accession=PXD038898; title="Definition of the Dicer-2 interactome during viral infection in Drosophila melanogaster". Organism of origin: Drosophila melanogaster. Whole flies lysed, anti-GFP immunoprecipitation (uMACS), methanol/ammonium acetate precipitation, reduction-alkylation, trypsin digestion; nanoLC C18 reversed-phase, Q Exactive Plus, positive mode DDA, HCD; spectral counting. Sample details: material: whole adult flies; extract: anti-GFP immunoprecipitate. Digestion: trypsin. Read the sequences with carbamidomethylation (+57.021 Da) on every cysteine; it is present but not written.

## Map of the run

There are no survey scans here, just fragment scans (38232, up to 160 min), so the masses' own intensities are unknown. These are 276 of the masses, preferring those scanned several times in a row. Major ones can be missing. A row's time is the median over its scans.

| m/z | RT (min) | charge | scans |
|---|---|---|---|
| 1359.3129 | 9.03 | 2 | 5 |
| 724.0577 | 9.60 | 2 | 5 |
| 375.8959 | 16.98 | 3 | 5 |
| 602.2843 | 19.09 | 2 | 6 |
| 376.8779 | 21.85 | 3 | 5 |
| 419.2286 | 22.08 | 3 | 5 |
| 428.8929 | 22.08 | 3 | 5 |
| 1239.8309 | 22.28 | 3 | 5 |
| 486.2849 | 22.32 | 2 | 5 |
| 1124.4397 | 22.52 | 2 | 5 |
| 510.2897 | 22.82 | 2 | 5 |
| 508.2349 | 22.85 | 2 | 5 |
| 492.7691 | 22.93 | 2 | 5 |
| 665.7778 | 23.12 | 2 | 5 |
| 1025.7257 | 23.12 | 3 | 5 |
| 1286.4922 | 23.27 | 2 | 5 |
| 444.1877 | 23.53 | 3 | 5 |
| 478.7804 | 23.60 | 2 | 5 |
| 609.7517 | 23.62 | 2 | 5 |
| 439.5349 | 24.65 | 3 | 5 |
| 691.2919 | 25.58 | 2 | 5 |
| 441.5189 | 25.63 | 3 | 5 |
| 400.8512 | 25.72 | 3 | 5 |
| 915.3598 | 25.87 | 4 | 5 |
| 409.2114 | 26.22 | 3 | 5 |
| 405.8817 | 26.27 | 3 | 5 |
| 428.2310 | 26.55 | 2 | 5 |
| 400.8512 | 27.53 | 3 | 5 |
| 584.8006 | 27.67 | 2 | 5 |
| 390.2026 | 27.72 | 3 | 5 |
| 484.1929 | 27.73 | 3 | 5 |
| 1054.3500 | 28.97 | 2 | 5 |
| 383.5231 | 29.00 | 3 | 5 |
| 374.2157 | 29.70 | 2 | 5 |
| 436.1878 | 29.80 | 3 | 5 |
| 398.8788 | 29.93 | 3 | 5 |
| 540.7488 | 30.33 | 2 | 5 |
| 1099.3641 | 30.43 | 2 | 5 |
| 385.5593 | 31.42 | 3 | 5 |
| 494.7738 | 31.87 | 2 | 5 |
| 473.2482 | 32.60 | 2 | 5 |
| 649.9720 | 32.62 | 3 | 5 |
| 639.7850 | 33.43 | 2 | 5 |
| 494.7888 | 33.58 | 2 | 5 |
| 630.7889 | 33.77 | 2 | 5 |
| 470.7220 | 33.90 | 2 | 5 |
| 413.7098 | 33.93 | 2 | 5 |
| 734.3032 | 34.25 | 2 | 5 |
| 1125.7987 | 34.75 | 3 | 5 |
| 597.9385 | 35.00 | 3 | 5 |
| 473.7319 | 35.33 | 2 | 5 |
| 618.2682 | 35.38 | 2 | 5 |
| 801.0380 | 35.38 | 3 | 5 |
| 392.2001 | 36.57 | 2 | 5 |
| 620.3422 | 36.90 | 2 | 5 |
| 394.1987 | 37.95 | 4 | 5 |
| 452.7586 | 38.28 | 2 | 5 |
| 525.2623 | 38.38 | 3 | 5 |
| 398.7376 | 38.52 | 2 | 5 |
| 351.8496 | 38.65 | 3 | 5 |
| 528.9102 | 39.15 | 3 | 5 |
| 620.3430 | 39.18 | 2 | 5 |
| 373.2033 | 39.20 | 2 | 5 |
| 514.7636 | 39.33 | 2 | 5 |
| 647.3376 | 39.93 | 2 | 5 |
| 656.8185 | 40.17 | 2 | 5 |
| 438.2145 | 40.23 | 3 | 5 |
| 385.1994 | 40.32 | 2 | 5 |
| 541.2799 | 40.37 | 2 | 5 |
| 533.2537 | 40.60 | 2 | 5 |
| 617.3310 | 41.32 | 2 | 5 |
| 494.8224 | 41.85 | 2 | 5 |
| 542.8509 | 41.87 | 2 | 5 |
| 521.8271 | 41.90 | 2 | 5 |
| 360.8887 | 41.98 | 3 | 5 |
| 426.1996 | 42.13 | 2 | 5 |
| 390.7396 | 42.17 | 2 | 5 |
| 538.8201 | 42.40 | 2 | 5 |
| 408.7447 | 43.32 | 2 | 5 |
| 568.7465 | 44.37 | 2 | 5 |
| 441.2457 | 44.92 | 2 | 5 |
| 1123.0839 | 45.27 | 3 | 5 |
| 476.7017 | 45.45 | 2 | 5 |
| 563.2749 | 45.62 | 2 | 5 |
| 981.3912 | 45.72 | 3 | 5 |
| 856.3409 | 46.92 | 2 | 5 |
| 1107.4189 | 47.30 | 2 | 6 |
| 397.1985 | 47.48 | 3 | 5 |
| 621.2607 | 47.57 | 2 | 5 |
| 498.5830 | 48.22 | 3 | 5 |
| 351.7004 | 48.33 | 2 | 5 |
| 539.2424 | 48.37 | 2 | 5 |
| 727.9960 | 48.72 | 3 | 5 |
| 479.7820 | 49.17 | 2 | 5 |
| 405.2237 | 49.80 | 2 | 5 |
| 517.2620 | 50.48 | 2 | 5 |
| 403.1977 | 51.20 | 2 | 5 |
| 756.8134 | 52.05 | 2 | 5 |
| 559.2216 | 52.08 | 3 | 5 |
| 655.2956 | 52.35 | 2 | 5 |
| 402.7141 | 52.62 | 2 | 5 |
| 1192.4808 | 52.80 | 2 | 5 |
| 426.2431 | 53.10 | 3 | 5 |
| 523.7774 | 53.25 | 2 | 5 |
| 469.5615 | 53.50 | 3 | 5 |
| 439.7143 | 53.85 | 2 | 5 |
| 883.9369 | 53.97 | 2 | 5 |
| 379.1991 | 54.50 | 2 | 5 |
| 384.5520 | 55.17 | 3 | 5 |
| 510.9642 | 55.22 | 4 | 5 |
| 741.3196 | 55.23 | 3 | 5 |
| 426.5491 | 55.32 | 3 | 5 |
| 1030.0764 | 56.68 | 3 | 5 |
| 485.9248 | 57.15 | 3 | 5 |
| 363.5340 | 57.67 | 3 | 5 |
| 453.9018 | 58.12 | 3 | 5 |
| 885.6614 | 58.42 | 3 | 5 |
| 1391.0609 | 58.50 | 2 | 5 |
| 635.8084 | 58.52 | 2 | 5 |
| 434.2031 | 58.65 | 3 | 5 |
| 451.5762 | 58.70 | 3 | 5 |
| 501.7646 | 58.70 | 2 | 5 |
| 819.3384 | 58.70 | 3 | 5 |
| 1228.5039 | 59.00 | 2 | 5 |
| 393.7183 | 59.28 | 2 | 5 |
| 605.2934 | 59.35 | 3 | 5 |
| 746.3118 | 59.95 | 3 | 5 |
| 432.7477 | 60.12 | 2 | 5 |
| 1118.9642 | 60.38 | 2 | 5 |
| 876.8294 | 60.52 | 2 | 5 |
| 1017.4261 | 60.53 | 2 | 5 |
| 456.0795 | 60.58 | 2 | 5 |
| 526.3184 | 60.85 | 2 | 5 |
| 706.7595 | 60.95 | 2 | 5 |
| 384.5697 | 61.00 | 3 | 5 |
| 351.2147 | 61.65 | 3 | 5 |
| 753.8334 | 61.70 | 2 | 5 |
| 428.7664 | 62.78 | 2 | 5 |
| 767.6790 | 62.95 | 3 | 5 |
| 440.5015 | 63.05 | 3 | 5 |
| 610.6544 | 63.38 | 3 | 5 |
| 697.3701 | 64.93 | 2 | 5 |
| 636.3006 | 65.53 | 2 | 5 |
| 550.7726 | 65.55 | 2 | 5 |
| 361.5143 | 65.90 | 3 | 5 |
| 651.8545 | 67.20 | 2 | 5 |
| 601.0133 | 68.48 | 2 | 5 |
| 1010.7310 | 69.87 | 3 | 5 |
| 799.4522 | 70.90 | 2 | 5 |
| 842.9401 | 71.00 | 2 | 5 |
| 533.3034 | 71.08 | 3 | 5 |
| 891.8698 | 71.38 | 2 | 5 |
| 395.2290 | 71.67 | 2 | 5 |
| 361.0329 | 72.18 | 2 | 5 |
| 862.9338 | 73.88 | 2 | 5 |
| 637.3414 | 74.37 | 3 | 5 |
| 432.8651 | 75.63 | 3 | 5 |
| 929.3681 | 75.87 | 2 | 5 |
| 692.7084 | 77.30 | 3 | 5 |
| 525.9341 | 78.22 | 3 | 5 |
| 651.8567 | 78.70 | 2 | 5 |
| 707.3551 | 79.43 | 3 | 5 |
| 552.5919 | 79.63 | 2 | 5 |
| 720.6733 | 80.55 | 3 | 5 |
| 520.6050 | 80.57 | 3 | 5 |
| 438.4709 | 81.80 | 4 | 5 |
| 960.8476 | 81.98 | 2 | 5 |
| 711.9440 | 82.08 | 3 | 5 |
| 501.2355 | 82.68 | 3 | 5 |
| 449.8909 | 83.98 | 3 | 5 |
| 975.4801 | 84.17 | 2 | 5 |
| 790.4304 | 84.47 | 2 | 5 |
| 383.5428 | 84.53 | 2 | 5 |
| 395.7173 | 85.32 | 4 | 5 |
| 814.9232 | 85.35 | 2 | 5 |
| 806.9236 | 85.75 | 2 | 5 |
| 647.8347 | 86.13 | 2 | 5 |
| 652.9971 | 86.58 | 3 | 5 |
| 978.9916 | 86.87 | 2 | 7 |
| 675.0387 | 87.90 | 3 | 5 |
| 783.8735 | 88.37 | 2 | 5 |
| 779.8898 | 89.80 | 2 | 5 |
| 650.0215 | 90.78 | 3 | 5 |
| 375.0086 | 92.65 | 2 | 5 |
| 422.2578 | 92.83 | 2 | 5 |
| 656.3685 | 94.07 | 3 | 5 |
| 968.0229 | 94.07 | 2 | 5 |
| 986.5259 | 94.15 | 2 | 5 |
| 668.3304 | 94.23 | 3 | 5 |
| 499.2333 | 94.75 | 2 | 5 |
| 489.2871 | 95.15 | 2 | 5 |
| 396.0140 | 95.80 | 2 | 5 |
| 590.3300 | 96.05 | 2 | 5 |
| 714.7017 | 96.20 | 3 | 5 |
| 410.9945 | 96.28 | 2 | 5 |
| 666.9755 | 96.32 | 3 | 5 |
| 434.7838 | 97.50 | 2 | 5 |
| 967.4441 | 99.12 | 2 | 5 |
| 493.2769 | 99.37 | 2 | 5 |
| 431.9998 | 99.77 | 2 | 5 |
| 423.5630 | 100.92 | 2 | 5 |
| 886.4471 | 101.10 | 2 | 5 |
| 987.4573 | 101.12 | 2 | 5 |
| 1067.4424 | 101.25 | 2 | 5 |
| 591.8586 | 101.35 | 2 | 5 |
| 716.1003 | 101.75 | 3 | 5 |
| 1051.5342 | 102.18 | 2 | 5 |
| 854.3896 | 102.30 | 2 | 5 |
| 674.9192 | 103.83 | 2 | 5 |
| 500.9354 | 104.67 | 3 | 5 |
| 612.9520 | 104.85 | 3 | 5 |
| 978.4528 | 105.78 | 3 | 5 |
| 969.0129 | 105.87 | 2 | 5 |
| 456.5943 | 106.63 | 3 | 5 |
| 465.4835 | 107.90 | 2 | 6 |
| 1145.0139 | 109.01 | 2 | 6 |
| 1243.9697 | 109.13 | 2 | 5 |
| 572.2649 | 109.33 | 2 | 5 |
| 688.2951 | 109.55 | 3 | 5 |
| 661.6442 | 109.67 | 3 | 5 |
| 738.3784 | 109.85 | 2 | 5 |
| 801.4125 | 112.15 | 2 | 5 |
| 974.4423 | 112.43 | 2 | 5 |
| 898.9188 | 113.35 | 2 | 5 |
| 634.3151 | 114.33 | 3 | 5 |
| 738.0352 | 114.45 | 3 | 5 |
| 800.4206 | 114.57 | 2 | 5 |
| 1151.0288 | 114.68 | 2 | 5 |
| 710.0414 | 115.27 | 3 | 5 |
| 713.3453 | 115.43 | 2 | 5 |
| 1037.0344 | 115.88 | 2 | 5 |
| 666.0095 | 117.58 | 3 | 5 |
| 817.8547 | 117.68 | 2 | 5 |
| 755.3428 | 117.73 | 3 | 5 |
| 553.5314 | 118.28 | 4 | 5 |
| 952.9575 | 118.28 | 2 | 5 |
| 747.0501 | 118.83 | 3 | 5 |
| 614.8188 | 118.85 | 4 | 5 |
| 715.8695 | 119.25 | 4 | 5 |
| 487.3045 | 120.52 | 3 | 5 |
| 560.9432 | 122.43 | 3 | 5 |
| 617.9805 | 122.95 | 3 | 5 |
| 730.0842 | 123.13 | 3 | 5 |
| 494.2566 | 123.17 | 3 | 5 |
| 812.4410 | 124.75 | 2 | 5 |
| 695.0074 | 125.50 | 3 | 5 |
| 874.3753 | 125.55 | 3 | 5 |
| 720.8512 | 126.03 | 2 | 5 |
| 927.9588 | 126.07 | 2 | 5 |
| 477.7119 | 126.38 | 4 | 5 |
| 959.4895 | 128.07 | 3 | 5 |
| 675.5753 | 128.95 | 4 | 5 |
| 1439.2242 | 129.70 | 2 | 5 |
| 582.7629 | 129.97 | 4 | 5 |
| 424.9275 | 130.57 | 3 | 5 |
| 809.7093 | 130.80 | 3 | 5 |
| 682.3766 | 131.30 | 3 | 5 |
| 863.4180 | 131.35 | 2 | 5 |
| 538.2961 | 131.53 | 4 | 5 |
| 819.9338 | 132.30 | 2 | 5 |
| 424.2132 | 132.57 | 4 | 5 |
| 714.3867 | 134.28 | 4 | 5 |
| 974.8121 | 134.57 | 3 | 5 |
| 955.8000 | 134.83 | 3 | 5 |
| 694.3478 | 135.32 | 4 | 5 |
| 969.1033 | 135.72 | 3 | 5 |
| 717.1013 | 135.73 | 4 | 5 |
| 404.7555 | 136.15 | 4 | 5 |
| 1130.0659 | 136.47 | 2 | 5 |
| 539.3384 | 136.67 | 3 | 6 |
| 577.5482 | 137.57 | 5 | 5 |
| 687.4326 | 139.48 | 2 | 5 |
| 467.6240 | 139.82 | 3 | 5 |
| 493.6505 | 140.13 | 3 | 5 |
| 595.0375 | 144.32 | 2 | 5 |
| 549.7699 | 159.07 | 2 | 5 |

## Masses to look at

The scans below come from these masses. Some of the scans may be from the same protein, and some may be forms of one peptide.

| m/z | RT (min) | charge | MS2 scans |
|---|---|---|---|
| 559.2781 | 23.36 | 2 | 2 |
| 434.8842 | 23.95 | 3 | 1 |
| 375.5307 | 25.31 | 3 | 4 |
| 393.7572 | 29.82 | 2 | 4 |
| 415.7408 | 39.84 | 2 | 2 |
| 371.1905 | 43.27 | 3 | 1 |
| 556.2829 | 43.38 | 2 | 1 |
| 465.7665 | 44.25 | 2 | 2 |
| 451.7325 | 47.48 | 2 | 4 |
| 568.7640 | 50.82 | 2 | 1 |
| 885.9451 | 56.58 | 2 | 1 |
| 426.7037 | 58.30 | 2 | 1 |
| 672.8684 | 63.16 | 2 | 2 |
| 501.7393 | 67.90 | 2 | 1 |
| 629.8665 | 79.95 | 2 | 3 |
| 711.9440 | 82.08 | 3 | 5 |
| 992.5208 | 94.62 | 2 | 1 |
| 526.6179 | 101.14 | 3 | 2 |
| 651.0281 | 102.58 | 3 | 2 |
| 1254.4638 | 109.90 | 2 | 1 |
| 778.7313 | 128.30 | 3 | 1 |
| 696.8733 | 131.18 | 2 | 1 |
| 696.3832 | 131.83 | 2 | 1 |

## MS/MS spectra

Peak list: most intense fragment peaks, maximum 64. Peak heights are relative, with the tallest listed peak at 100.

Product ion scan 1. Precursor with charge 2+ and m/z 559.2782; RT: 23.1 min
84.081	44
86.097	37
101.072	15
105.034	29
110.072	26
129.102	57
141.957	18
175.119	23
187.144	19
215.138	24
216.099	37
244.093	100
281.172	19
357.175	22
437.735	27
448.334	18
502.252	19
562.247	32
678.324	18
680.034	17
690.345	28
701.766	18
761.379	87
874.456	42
Top candidate: NEIAKEEER, almost certain
Annotation:
* 84.08 = immonium K-NH3
* 86.10 = immonium L/I
* 175.12 = y1+
* 216.10 = a2+
* 244.09 = b2+
* 357.18 = b3+
* 437.74 = y7++
* 502.25 = y8++
* 562.25 = y4+
* 690.35 = y5+
* 761.38 = y6+
* 874.46 = y7+

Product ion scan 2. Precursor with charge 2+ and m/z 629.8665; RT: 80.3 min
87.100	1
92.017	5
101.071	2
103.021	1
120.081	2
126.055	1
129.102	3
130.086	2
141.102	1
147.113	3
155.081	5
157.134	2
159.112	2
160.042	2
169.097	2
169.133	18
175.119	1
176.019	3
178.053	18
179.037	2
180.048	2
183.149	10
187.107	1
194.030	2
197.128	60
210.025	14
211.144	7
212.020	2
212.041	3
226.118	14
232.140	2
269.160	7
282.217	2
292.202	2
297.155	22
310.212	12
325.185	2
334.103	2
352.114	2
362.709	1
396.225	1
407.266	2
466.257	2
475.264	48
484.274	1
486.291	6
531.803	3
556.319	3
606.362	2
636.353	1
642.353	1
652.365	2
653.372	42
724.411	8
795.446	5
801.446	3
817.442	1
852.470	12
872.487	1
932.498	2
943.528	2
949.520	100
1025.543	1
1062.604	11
Top candidate: VPIPGAAPGPGIGR, almost certain
Annotation:
* 141.10 = int(AP-CO)
* 155.08 = int(PG)
* 169.10 = int(AP)
* 169.13 = a2+
* 175.12 = y1+
* 183.15 = int(PI-CO)
* 197.13 = b2+
* 211.14 = int(PI)
* 226.12 = int(PGA)
* 232.14 = y2+
* 282.22 = a3+
* 292.20 = b3-H2O+
* 297.16 = int(PGAA)
* 310.21 = b3+
* 325.19 = int(GPGI)
* 362.71 = y8++
* 407.27 = b4+
* 475.26 = y11++
* 531.80 = y12++
* 556.32 = y6+
* 606.36 = b7+
* 653.37 = y7+
* 724.41 = y8+
* 795.45 = y9+
* 852.47 = y10+
* 932.50 = y11-NH3+
* 949.52 = y11+
* 1062.60 = y12+

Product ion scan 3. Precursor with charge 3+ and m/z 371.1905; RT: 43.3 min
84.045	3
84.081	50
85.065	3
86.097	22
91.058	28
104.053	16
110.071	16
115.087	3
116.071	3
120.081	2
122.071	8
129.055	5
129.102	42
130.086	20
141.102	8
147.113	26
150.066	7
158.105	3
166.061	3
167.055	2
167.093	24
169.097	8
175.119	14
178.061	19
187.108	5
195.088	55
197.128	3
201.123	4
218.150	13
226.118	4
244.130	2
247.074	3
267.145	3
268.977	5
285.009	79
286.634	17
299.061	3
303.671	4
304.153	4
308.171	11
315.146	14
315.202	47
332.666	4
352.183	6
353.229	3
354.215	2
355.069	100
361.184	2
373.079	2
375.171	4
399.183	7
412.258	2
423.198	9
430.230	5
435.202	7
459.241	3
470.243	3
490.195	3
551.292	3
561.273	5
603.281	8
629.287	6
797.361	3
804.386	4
Top candidate: GHLDKMDPAK, almost certain
Annotation:
* 84.08 = immonium K-NH3
* 86.10 = immonium L/I
* 104.05 = immonium M
* 110.07 = immonium H
* 129.10 = y1-H2O+
* 130.09 = y1-NH3+
* 147.11 = y1+
* 158.11 = y3++
* 167.09 = a2+
* 195.09 = b2+
* 201.12 = y2-NH3+
* 218.15 = y2+
* 267.15 = b5-H2O++
* 308.17 = b3+
* 315.20 = y3+
* 332.67 = b6-H2O++
* 352.18 = y9+++
* 375.17 = int(DKM)
* 399.18 = b7++
* 423.20 = b4+
* 430.23 = y4+
* 459.24 = y8++
* 490.20 = int(DKMD)
* 551.29 = b5+
* 561.27 = y5+
* 797.36 = b7+
* 804.39 = y7+

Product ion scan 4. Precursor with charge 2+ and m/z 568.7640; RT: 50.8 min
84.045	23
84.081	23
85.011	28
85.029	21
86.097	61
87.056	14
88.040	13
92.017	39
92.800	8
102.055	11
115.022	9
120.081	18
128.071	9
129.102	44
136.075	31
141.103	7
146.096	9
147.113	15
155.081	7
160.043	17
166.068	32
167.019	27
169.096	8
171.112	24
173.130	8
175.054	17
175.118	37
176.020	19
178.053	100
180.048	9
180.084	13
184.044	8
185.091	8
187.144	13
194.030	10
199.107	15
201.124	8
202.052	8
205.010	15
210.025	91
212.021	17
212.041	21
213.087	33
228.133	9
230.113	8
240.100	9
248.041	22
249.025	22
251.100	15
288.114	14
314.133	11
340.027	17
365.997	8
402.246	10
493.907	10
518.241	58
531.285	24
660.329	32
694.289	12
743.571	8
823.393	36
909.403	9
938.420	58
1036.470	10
Top candidate: TPDYEEQVR, almost certain
Annotation:
* 84.05 = immonium E-H2O
* 88.04 = immonium D
* 102.06 = immonium E
* 136.08 = immonium Y
* 171.11 = a2+
* 175.12 = y1+
* 199.11 = b2+
* 314.13 = b3+
* 402.25 = y3+
* 518.24 = y8++
* 531.29 = y4+
* 660.33 = y5+
* 823.39 = y6+
* 938.42 = y7+

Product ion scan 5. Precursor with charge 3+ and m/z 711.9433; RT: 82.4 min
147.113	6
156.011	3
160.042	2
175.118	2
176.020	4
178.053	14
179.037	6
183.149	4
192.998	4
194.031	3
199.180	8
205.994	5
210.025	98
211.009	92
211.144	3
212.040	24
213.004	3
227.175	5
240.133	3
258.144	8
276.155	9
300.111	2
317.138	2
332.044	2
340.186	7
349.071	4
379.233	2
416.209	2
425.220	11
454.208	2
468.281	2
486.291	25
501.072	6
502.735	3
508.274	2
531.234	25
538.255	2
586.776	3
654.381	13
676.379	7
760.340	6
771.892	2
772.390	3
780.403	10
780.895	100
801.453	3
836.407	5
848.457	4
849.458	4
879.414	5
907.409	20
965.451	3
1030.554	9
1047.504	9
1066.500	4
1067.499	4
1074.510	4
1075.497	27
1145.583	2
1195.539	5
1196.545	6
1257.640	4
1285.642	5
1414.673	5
Top candidate: no confident match

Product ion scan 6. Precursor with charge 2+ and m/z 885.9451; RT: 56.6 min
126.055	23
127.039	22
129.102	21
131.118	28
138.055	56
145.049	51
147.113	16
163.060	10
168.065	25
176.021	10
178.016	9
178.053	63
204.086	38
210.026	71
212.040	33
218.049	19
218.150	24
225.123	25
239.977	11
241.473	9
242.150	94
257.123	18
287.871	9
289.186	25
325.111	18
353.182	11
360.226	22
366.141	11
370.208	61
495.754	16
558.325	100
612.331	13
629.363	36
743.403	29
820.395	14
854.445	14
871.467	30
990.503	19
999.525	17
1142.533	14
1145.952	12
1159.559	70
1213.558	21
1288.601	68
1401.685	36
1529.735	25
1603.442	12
Top candidate: LQQLECQQNAPTAAAK, almost certain
Annotation:
* 129.10 = y1-H2O+
* 147.11 = y1+
* 218.15 = y2+
* 225.12 = b2-NH3+
* 242.15 = b2+
* 257.12 = int(QQ)
* 289.19 = y3+
* 353.18 = b3-NH3+
* 360.23 = y4+
* 370.21 = b3+
* 558.33 = y6+
* 612.33 = b5+
* 629.36 = y7+
* 743.40 = y8+
* 820.40 = y15-H2O++
* 854.45 = y9-NH3+
* 871.47 = y9+
* 999.53 = y10+
* 1142.53 = b9+
* 1159.56 = y11+
* 1213.56 = b10+
* 1288.60 = y12+
* 1401.69 = y13+
* 1529.74 = y14+

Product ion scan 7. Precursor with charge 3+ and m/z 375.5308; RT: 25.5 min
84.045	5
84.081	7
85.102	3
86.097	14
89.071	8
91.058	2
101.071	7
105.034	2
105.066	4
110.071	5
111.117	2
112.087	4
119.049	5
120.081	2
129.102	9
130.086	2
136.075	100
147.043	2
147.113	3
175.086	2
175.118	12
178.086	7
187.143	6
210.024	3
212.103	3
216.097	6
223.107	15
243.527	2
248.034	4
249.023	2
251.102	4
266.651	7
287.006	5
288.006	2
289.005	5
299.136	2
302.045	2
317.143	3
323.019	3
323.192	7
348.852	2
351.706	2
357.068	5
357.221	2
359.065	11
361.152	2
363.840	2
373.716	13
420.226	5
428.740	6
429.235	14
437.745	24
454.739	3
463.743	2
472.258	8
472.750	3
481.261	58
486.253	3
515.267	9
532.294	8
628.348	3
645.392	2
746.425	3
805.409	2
Top candidate: YSQTIGGSRR, almost certain
Annotation:
* 84.05 = immonium Q-NH3
* 86.10 = immonium L/I
* 101.07 = immonium Q
* 112.09 = immonium R-NH3
* 136.08 = immonium Y
* 175.12 = y1+
* 216.10 = int(SQ)
* 223.11 = a2+
* 251.10 = b2+
* 266.65 = y5++
* 299.14 = int(SQT-H2O)
* 317.14 = int(SQT)
* 323.19 = y6++
* 361.15 = b3-H2O+
* 373.72 = y7++
* 428.74 = y8-H2O++
* 429.24 = y8-NH3++
* 437.75 = y8++
* 472.26 = y9-H2O++
* 472.75 = y9-NH3++
* 481.26 = y9++
* 515.27 = y5-NH3+
* 532.29 = y5+
* 628.35 = y6-NH3+
* 746.43 = y7+

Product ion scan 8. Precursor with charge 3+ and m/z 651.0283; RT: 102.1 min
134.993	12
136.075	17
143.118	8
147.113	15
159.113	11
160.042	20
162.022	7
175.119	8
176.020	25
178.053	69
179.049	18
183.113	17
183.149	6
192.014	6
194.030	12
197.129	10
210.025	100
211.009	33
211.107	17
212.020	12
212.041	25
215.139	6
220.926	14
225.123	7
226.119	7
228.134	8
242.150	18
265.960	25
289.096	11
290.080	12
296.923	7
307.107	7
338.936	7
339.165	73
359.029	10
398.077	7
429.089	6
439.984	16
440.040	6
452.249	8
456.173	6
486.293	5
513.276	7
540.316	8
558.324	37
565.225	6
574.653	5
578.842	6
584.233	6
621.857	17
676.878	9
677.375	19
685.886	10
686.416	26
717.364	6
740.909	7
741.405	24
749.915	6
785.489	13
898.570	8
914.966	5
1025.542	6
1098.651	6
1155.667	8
Top candidate: unidentified

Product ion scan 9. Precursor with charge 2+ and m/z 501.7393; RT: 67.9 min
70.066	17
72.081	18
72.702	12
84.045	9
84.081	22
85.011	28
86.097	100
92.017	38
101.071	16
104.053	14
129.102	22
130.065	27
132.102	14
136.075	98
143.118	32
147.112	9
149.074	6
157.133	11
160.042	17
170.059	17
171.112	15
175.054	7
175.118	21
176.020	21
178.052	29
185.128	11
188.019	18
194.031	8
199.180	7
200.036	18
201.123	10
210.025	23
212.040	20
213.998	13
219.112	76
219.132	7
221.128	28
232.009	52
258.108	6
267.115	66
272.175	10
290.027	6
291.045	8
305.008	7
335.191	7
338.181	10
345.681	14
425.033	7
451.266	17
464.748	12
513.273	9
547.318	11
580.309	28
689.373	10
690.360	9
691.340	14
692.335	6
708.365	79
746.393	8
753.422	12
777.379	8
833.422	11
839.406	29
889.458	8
Top candidate: YMQELYR, almost certain
Annotation:
* 84.05 = immonium E-H2O
* 86.10 = immonium L/I
* 101.07 = immonium Q
* 104.05 = immonium M
* 136.08 = immonium Y
* 175.12 = y1+
* 267.12 = a2+
* 338.18 = y2+
* 345.68 = y5-H2O++
* 451.27 = y3+
* 580.31 = y4+
* 690.36 = y5-H2O+
* 691.34 = y5-NH3+
* 708.37 = y5+
* 839.41 = y6+

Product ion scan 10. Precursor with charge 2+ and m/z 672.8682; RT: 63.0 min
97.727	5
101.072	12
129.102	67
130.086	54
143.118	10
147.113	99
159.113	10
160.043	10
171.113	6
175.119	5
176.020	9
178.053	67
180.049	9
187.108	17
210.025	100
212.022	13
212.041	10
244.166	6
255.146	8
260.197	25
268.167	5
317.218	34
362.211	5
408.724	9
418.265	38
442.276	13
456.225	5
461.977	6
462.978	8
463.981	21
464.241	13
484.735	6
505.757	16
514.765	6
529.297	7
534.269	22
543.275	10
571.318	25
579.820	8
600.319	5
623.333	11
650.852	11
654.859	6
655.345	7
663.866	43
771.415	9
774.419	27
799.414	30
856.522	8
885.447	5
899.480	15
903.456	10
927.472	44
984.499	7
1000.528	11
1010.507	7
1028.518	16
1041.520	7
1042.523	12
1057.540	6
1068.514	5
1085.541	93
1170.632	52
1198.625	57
Top candidate: VSVREPMQTGIK, almost certain
Annotation:
* 101.07 = immonium Q
* 129.10 = y1-H2O+
* 130.09 = y1-NH3+
* 143.12 = int(GI-CO)
* 147.11 = y1+
* 159.11 = a2+
* 171.11 = int(GI)
* 187.11 = b2+
* 260.20 = y2+
* 268.17 = b3-H2O+
* 317.22 = y3+
* 418.27 = y4+
* 442.28 = b4+
* 464.24 = b8++
* 505.76 = b9-H2O++
* 514.77 = b9++
* 529.30 = y5-NH3+
* 534.27 = b10-H2O++
* 543.28 = b10++
* 571.32 = b5+
* 579.82 = y10++
* 623.33 = y11++
* 663.87 = p-H2O++
* 771.42 = a7+
* 774.42 = y7+
* 799.41 = b7+
* 885.45 = y8-H2O+
* 899.48 = a8+
* 903.46 = y8+
* 927.47 = b8+
* 1000.53 = a9+
* 1010.51 = b9-H2O+
* 1028.52 = b9+
* 1057.54 = a10+
* 1068.51 = b10-NH3+
* 1085.54 = b10+
* 1170.63 = a11+
* 1198.63 = b11+

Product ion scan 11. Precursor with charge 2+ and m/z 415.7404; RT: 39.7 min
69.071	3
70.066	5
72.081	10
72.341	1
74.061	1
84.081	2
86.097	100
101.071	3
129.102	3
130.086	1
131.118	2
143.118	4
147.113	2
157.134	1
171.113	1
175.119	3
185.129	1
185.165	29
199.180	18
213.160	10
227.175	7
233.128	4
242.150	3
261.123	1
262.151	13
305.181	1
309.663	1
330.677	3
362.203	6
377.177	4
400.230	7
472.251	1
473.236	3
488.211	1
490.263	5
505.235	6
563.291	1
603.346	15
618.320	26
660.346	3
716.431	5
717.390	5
Top candidate: IVLQDSR, almost certain
Annotation:
* 72.08 = immonium V
* 86.10 = immonium L/I
* 101.07 = immonium Q
* 175.12 = y1+
* 185.17 = a2+
* 213.16 = b2+
* 242.15 = int(LQ)
* 262.15 = y2+
* 309.66 = y5++
* 377.18 = y3+
* 488.21 = y4-NH3+
* 505.24 = y4+
* 618.32 = y5+
* 717.39 = y6+
Probable second peptide in the scan: ILIQGGTK, 2+, precursor 415.26. Ions: y1+ 147.11, b2+ 227.18, y3+ 305.18, y4+ 362.20, y5+ 490.26, y6+ 603.35, y7+ 716.43

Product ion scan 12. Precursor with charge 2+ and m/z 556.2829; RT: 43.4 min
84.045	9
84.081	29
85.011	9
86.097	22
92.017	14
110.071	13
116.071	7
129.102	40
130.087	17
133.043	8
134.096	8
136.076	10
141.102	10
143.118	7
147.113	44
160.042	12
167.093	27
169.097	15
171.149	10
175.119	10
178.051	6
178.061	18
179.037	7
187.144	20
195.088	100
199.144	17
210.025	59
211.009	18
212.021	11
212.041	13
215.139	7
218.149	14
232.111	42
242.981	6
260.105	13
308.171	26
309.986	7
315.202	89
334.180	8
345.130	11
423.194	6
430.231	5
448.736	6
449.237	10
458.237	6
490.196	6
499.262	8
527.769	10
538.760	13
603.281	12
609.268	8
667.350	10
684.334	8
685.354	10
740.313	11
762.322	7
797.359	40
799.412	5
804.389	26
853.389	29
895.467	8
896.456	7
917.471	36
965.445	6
The same neutral mass as scan 3, in a different charge state and at about the same time. Shared peaks include scan 3's b3+, b4+, b7+, y1+, y2+, y3+, y4+ and y7+.
Top candidate: GHLDKMDPAK, almost certain
Annotation:
* 84.08 = immonium K-NH3
* 86.10 = immonium L/I
* 110.07 = immonium H
* 129.10 = y1-H2O+
* 130.09 = y1-NH3+
* 141.10 = int(PA-CO)
* 147.11 = y1+
* 167.09 = a2+
* 169.10 = int(PA)
* 195.09 = b2+
* 218.15 = y2+
* 308.17 = b3+
* 315.20 = y3+
* 423.19 = b4+
* 430.23 = y4+
* 490.20 = int(DKMD)
* 527.77 = y9++
* 797.36 = b7+
* 804.39 = y7+
* 917.47 = y8+
* 965.45 = b9+

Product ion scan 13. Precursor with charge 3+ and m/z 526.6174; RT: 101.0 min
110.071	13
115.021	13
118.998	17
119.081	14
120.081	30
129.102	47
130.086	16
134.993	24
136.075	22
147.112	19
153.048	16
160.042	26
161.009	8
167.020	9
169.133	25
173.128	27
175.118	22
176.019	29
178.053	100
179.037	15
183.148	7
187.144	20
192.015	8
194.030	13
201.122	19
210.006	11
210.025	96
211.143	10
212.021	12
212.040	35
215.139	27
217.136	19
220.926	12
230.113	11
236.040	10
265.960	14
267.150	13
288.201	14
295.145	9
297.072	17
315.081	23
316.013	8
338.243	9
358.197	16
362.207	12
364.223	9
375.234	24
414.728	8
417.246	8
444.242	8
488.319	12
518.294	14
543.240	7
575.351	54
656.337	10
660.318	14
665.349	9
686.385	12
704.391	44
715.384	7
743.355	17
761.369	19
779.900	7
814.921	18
Top candidate: SLKDTDTLESLSLR, almost certain
Annotation:
* 173.13 = a2+
* 175.12 = y1+
* 201.12 = b2+
* 288.20 = y2+
* 375.23 = y3+
* 444.24 = b4+
* 488.32 = y4+
* 575.35 = y5+
* 660.32 = b6+
* 686.39 = y6-H2O+
* 704.39 = y6+
* 743.36 = b7-H2O+
* 761.37 = b7+

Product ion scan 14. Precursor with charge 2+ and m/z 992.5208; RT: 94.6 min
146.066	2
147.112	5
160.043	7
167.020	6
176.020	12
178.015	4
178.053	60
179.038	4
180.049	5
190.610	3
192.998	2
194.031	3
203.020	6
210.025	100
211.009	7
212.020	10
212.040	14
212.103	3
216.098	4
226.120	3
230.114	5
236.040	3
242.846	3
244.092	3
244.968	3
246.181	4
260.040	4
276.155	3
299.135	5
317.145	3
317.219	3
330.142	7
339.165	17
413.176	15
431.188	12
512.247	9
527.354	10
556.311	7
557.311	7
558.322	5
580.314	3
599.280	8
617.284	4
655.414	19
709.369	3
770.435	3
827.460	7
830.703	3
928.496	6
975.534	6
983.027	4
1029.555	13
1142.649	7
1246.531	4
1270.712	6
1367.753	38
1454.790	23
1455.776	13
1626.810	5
Top candidate: NSQTVSPGAITTGN[+0.9840]GAPIGIK, almost certain
Annotation:
* 147.11 = y1+
* 226.12 = int(PGA)
* 244.09 = int(N[+0.9840]GA)
* 299.14 = int(SQT-H2O)
* 317.15 = int(SQT)
* 317.22 = y3+
* 330.14 = b3+
* 413.18 = b4-H2O+
* 431.19 = b4+
* 512.25 = b5-H2O+
* 527.35 = y5+
* 599.28 = b6-H2O+
* 617.28 = b6+
* 655.41 = y7+
* 770.44 = y8+
* 827.46 = y9+
* 928.50 = y10+
* 1029.56 = y11+
* 1142.65 = y12+
* 1270.71 = y14+
* 1367.75 = y15+
* 1454.79 = y16+

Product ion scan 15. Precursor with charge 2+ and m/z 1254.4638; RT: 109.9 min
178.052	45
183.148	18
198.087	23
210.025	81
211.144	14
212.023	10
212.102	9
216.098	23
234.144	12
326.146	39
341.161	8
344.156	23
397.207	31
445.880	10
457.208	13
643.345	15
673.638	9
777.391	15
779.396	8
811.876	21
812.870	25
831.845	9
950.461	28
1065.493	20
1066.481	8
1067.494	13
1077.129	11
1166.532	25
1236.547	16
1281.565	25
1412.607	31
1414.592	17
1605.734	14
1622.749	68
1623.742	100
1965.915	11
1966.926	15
Top candidate: no reliable match

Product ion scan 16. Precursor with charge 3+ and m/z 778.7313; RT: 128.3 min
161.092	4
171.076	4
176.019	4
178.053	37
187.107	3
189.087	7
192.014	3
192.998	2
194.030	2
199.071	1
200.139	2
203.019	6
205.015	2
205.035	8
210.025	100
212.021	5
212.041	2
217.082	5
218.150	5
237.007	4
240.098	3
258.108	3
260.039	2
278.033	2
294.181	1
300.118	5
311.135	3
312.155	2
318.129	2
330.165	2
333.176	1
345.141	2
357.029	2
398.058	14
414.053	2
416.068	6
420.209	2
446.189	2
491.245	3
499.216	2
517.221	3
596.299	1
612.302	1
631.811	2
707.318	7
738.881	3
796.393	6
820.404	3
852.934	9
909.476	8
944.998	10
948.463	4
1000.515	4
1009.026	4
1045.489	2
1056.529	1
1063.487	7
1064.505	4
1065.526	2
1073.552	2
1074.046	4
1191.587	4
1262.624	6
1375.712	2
Top candidate: TSEQALLDTIAKDGAISEASDAK, highly likely
Annotation:
* 161.09 = a2+
* 171.08 = b2-H2O+
* 189.09 = b2+
* 200.14 = y2-H2O+
* 218.15 = y2+
* 300.12 = b3-H2O+
* 312.16 = int(LDT-H2O)
* 318.13 = b3+
* 330.17 = int(LDT)
* 333.18 = y3+
* 345.14 = int(SEQ)
* 420.21 = y4+
* 446.19 = b4+
* 491.25 = y5+
* 499.22 = b5-H2O+
* 517.22 = b5+
* 596.30 = y12++
* 612.30 = b6-H2O+
* 631.81 = y13++
* 707.32 = y7+
* 738.88 = y15++
* 796.39 = y16++
* 820.40 = y8+
* 852.93 = y17++
* 909.48 = y18++
* 945.00 = y19++
* 948.46 = y10+
* 1000.52 = y20-NH3++
* 1009.03 = y20++
* 1045.49 = y11-H2O+
* 1063.49 = y11+
* 1073.55 = y21++
* 1074.05 = y21++ isotope
* 1191.59 = y12+
* 1262.62 = y13+
* 1375.71 = y14+

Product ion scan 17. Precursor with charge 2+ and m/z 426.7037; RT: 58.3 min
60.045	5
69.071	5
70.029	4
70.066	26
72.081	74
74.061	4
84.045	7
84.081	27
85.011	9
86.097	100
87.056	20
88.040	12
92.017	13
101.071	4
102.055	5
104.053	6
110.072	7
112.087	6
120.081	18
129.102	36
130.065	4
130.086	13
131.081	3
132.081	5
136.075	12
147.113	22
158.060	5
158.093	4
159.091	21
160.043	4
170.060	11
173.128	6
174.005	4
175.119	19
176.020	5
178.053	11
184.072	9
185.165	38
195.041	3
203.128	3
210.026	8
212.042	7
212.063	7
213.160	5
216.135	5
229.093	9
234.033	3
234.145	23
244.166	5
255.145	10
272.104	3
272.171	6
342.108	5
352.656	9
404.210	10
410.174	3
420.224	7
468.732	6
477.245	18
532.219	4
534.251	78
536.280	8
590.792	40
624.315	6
Top candidate: NNFGWSK, almost certain
Annotation:
* 60.05 = immonium S
* 84.08 = immonium K-NH3
* 87.06 = a1+
* 120.08 = immonium F
* 129.10 = y1-H2O+
* 130.09 = y1-NH3+
* 147.11 = y1+
* 159.09 = immonium W
* 212.06 = b2-NH3+
* 216.14 = y2-H2O+
* 229.09 = b2+
* 234.15 = y2+
* 420.22 = y3+
* 477.25 = y4+
* 624.32 = y5+

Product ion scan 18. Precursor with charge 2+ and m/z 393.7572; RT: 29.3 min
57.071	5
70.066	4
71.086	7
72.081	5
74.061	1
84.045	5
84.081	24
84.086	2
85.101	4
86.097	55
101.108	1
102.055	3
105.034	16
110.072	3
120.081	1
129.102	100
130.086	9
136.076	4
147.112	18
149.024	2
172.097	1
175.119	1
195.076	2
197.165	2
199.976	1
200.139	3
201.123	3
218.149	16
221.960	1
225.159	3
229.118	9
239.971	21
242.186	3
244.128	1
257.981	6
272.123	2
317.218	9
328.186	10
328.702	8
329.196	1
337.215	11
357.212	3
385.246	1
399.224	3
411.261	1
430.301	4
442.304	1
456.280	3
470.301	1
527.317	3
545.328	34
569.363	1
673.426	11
Top candidate: LKDIVAK, almost certain
Annotation:
* 72.08 = immonium V
* 84.08 = immonium K-NH3
* 86.10 = immonium L/I
* 101.11 = immonium K
* 129.10 = y1-H2O+
* 130.09 = y1-NH3+
* 147.11 = y1+
* 200.14 = y2-H2O+
* 201.12 = y2-NH3+
* 218.15 = y2+
* 225.16 = b2-NH3+
* 229.12 = int(DI)
* 242.19 = b2+
* 244.13 = int(KD)
* 317.22 = y3+
* 328.19 = int(DIV)
* 328.70 = y6-NH3++
* 337.22 = y6++
* 357.21 = b3+
* 385.25 = p-NH3++
* 399.22 = int(DIVA)
* 430.30 = y4+
* 442.30 = a4+
* 456.28 = int(KDIV)
* 470.30 = b4+
* 527.32 = y5-H2O+
* 545.33 = y5+
* 569.36 = b5+
* 673.43 = y6+

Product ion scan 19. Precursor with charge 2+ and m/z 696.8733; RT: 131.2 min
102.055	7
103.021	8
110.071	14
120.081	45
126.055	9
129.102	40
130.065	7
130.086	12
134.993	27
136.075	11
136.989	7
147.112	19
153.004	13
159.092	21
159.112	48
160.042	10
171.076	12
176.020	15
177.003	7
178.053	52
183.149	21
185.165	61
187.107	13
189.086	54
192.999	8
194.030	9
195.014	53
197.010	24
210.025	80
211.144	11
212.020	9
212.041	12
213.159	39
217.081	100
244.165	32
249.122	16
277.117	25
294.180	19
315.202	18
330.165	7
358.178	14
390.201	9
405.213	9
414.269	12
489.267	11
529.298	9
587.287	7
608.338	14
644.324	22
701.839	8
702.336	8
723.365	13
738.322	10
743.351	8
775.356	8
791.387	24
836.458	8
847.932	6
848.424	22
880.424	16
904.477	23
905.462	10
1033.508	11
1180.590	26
Top candidate: IVFELFN[+0.9840]DVAPK, almost certain
Annotation:
* 102.06 = immonium E
* 120.08 = immonium F
* 129.10 = y1-H2O+
* 130.09 = y1-NH3+
* 147.11 = y1+
* 185.17 = a2+
* 213.16 = b2+
* 244.17 = y2+
* 315.20 = y3+
* 390.20 = int(FEL)
* 414.27 = y4+
* 489.27 = b4+
* 529.30 = y5+
* 644.32 = y6+
* 791.39 = y7+
* 904.48 = y8+
* 1033.51 = y9+
* 1180.59 = y10+

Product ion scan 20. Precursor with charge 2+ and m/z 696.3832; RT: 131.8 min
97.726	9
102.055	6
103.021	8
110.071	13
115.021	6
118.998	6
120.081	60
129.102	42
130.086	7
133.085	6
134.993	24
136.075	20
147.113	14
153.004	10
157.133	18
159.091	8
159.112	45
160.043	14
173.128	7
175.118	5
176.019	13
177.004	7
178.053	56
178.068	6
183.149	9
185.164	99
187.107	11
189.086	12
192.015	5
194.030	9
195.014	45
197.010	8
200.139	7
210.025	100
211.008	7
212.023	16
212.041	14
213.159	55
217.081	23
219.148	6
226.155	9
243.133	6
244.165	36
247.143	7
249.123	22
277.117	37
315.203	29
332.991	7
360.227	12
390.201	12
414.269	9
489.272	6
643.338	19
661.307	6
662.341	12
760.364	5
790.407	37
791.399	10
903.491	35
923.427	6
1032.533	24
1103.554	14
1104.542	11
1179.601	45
Against scan 19, the neutral mass is about 0.98 Da lighter. Shared peaks include that scan's b2+, b4+, y1+, y2+, y3+ and y4+. Shifted by that mass: that scan's y6+ to 643.34, y7+ to 790.41, y8+ to 903.49, y9+ to 1032.53, y10+ to 1179.60.
Top candidate: IVFELFNDVAPK, almost certain
Annotation:
* 102.06 = immonium E
* 120.08 = immonium F
* 129.10 = y1-H2O+
* 130.09 = y1-NH3+
* 147.11 = y1+
* 185.16 = a2+
* 213.16 = b2+
* 226.16 = y2-H2O+
* 244.17 = y2+
* 315.20 = y3+
* 360.23 = b3+
* 390.20 = int(FEL)
* 414.27 = y4+
* 489.27 = b4+
* 643.34 = y6+
* 790.41 = y7+
* 903.49 = y8+
* 1032.53 = y9+
* 1179.60 = y10+

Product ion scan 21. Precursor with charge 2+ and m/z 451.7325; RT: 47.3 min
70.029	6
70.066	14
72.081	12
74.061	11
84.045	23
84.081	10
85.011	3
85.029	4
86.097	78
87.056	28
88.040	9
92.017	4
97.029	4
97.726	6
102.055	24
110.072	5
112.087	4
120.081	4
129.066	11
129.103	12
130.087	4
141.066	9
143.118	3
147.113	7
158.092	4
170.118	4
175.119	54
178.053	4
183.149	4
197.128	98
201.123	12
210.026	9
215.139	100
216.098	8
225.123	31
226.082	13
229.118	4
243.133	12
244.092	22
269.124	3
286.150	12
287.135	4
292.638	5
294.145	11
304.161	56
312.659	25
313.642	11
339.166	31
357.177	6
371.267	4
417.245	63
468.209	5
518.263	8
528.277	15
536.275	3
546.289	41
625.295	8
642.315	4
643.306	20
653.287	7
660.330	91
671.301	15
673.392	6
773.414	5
Top candidate: ELNELER, almost certain
Annotation:
* 84.05 = immonium E-H2O
* 86.10 = immonium L/I
* 87.06 = immonium N
* 102.06 = a1+
* 112.09 = immonium R-NH3
* 158.09 = y1-NH3+
* 175.12 = y1+
* 215.14 = a2+
* 216.10 = int(NE-CO)
* 225.12 = b2-H2O+
* 226.08 = int(NE-H2O)
* 243.13 = b2+
* 244.09 = int(NE)
* 286.15 = y2-H2O+
* 287.14 = y2-NH3+
* 304.16 = y2+
* 339.17 = b3-H2O+
* 357.18 = b3+
* 417.25 = y3+
* 468.21 = b4-H2O+
* 528.28 = y4-H2O+
* 546.29 = y4+
* 642.32 = y5-H2O+
* 643.31 = y5-NH3+
* 660.33 = y5+
* 773.41 = y6+

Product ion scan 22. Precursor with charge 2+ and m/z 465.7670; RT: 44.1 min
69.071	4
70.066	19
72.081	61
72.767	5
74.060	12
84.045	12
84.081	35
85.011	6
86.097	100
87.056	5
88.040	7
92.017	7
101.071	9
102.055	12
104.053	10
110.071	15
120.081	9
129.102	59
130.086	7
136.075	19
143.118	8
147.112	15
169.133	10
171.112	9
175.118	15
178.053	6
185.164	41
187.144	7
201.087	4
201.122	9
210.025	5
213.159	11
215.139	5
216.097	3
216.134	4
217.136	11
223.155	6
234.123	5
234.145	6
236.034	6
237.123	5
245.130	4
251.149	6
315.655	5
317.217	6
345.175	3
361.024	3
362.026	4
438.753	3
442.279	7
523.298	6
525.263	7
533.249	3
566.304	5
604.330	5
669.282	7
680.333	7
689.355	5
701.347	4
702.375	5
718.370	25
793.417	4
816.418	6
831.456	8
Top candidate: VLNSAEGLK, almost certain
Annotation:
* 72.08 = immonium V
* 84.05 = immonium E-H2O
* 84.08 = immonium K-NH3
* 86.10 = immonium L/I
* 87.06 = immonium N
* 102.06 = immonium E
* 129.10 = y1-H2O+
* 130.09 = y1-NH3+
* 147.11 = y1+
* 185.16 = a2+
* 213.16 = b2+
* 317.22 = y3+
* 604.33 = y6+
* 701.35 = y7-NH3+
* 718.37 = y7+
* 831.46 = y8+

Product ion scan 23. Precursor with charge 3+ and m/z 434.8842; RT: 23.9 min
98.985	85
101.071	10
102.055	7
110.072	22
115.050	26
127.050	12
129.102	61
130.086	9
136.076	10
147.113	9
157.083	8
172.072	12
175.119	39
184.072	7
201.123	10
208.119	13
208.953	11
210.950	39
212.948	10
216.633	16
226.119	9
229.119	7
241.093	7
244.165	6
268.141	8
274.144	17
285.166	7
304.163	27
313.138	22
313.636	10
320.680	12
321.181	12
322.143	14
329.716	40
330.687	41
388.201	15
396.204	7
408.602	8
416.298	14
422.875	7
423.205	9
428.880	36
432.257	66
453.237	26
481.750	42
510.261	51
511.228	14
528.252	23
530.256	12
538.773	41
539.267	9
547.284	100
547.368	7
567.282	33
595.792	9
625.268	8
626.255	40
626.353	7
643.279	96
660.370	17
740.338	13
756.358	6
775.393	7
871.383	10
Top candidate: QRQDDLDKER, almost certain
Annotation:
* 101.07 = a1+
* 102.06 = immonium E
* 175.12 = y1+
* 201.12 = int(DL-CO)
* 208.12 = y3-NH3++
* 216.63 = y3++
* 229.12 = int(DL)
* 268.14 = b2-NH3+
* 274.14 = y4++
* 285.17 = b2+
* 304.16 = y2+
* 313.14 = b5-H2O++
* 322.14 = b5++
* 330.69 = y5++
* 388.20 = y6++
* 396.20 = b3-NH3+
* 428.88 = p-H2O+++
* 432.26 = y3+
* 511.23 = b4-NH3+
* 528.25 = b4+
* 530.26 = y4-NH3+
* 547.28 = y4+
* 625.27 = b5-H2O+
* 626.26 = b5-NH3+
* 643.28 = b5+
* 660.37 = y5+
* 756.36 = b6+
* 775.39 = y6+
* 871.38 = b7+

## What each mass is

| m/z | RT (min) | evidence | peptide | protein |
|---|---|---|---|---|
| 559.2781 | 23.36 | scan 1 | NEIAKEEER | Moca-cyp |
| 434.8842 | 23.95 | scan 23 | QRQDDLDKER | Moca-cyp |
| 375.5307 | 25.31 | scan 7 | YSQTIGGSRR | RpL15 |
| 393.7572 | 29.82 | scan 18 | LKDIVAK | blw |
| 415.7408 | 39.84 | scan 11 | IVLQDSR | SmB |
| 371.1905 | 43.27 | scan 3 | GHLDKMDPAK | blw |
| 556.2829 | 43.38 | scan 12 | GHLDKMDPAK | blw |
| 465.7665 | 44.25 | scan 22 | VLNSAEGLK | coil |
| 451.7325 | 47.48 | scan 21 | ELNELER | Moca-cyp |
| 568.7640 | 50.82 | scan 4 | TPDYEEQVR | LD29489p (Q9VI54) |
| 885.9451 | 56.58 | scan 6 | LQQLECQQNAPTAAAK | LD29489p (Q9VI54) |
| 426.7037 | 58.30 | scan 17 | NNFGWSK | Moca-cyp |
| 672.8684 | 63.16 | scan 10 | VSVREPMQTGIK | blw |
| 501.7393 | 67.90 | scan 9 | YMQELYR | RpL15 |
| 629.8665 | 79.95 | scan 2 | VPIPGAAPGPGIGR | SmB |
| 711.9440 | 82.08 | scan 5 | unknown | - |
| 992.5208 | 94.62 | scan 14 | NSQTVSPGAITTGN[+0.9840]GAPIGIK | Cat |
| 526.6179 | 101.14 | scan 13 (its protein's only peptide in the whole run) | SLKDTDTLESLSLR | Tecr (rests on one peptide) |
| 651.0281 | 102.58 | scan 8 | unknown | - |
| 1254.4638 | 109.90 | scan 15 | unknown | - |
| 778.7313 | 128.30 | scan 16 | TSEQALLDTIAKDGAISEASDAK | blw |
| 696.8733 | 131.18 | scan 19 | IVFELFN[+0.9840]DVAPK | Moca-cyp |
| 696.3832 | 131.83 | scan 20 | IVFELFNDVAPK | Moca-cyp |

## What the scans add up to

- Scans 1, 17, 19, 20, 21 and 23: 5 peptides of peptidylprolyl isomerase (Moca-cyp, Q8IGV4). These scans cover residues 61-72, 351-357, 902-910, 915-924 and 928-934 of its 1002 residues.
- Scans 2 and 11: 2 peptides of Small nuclear ribonucleoprotein-associated protein B (SmB, Q05856). These scans cover residues 19-25 and 95-108 of its 199 residues.
- Scans 3, 10, 12, 16 and 18: 4 peptides of ATP synthase subunit alpha, mitochondrial (blw, P35381). These scans cover residues 182-193, 493-502 and 516-545 of its 552 residues.
- Scans 4 and 6: 2 peptides of LD29489p (Dmel\CG1965, Q9VI54). These scans cover residues 456-471 and 543-551 of its 905 residues.
- Scans 7 and 9: 2 peptides of Large ribosomal subunit protein eL15 (RpL15, O17445). These scans cover residues 6-12 and 180-189 of its 204 residues.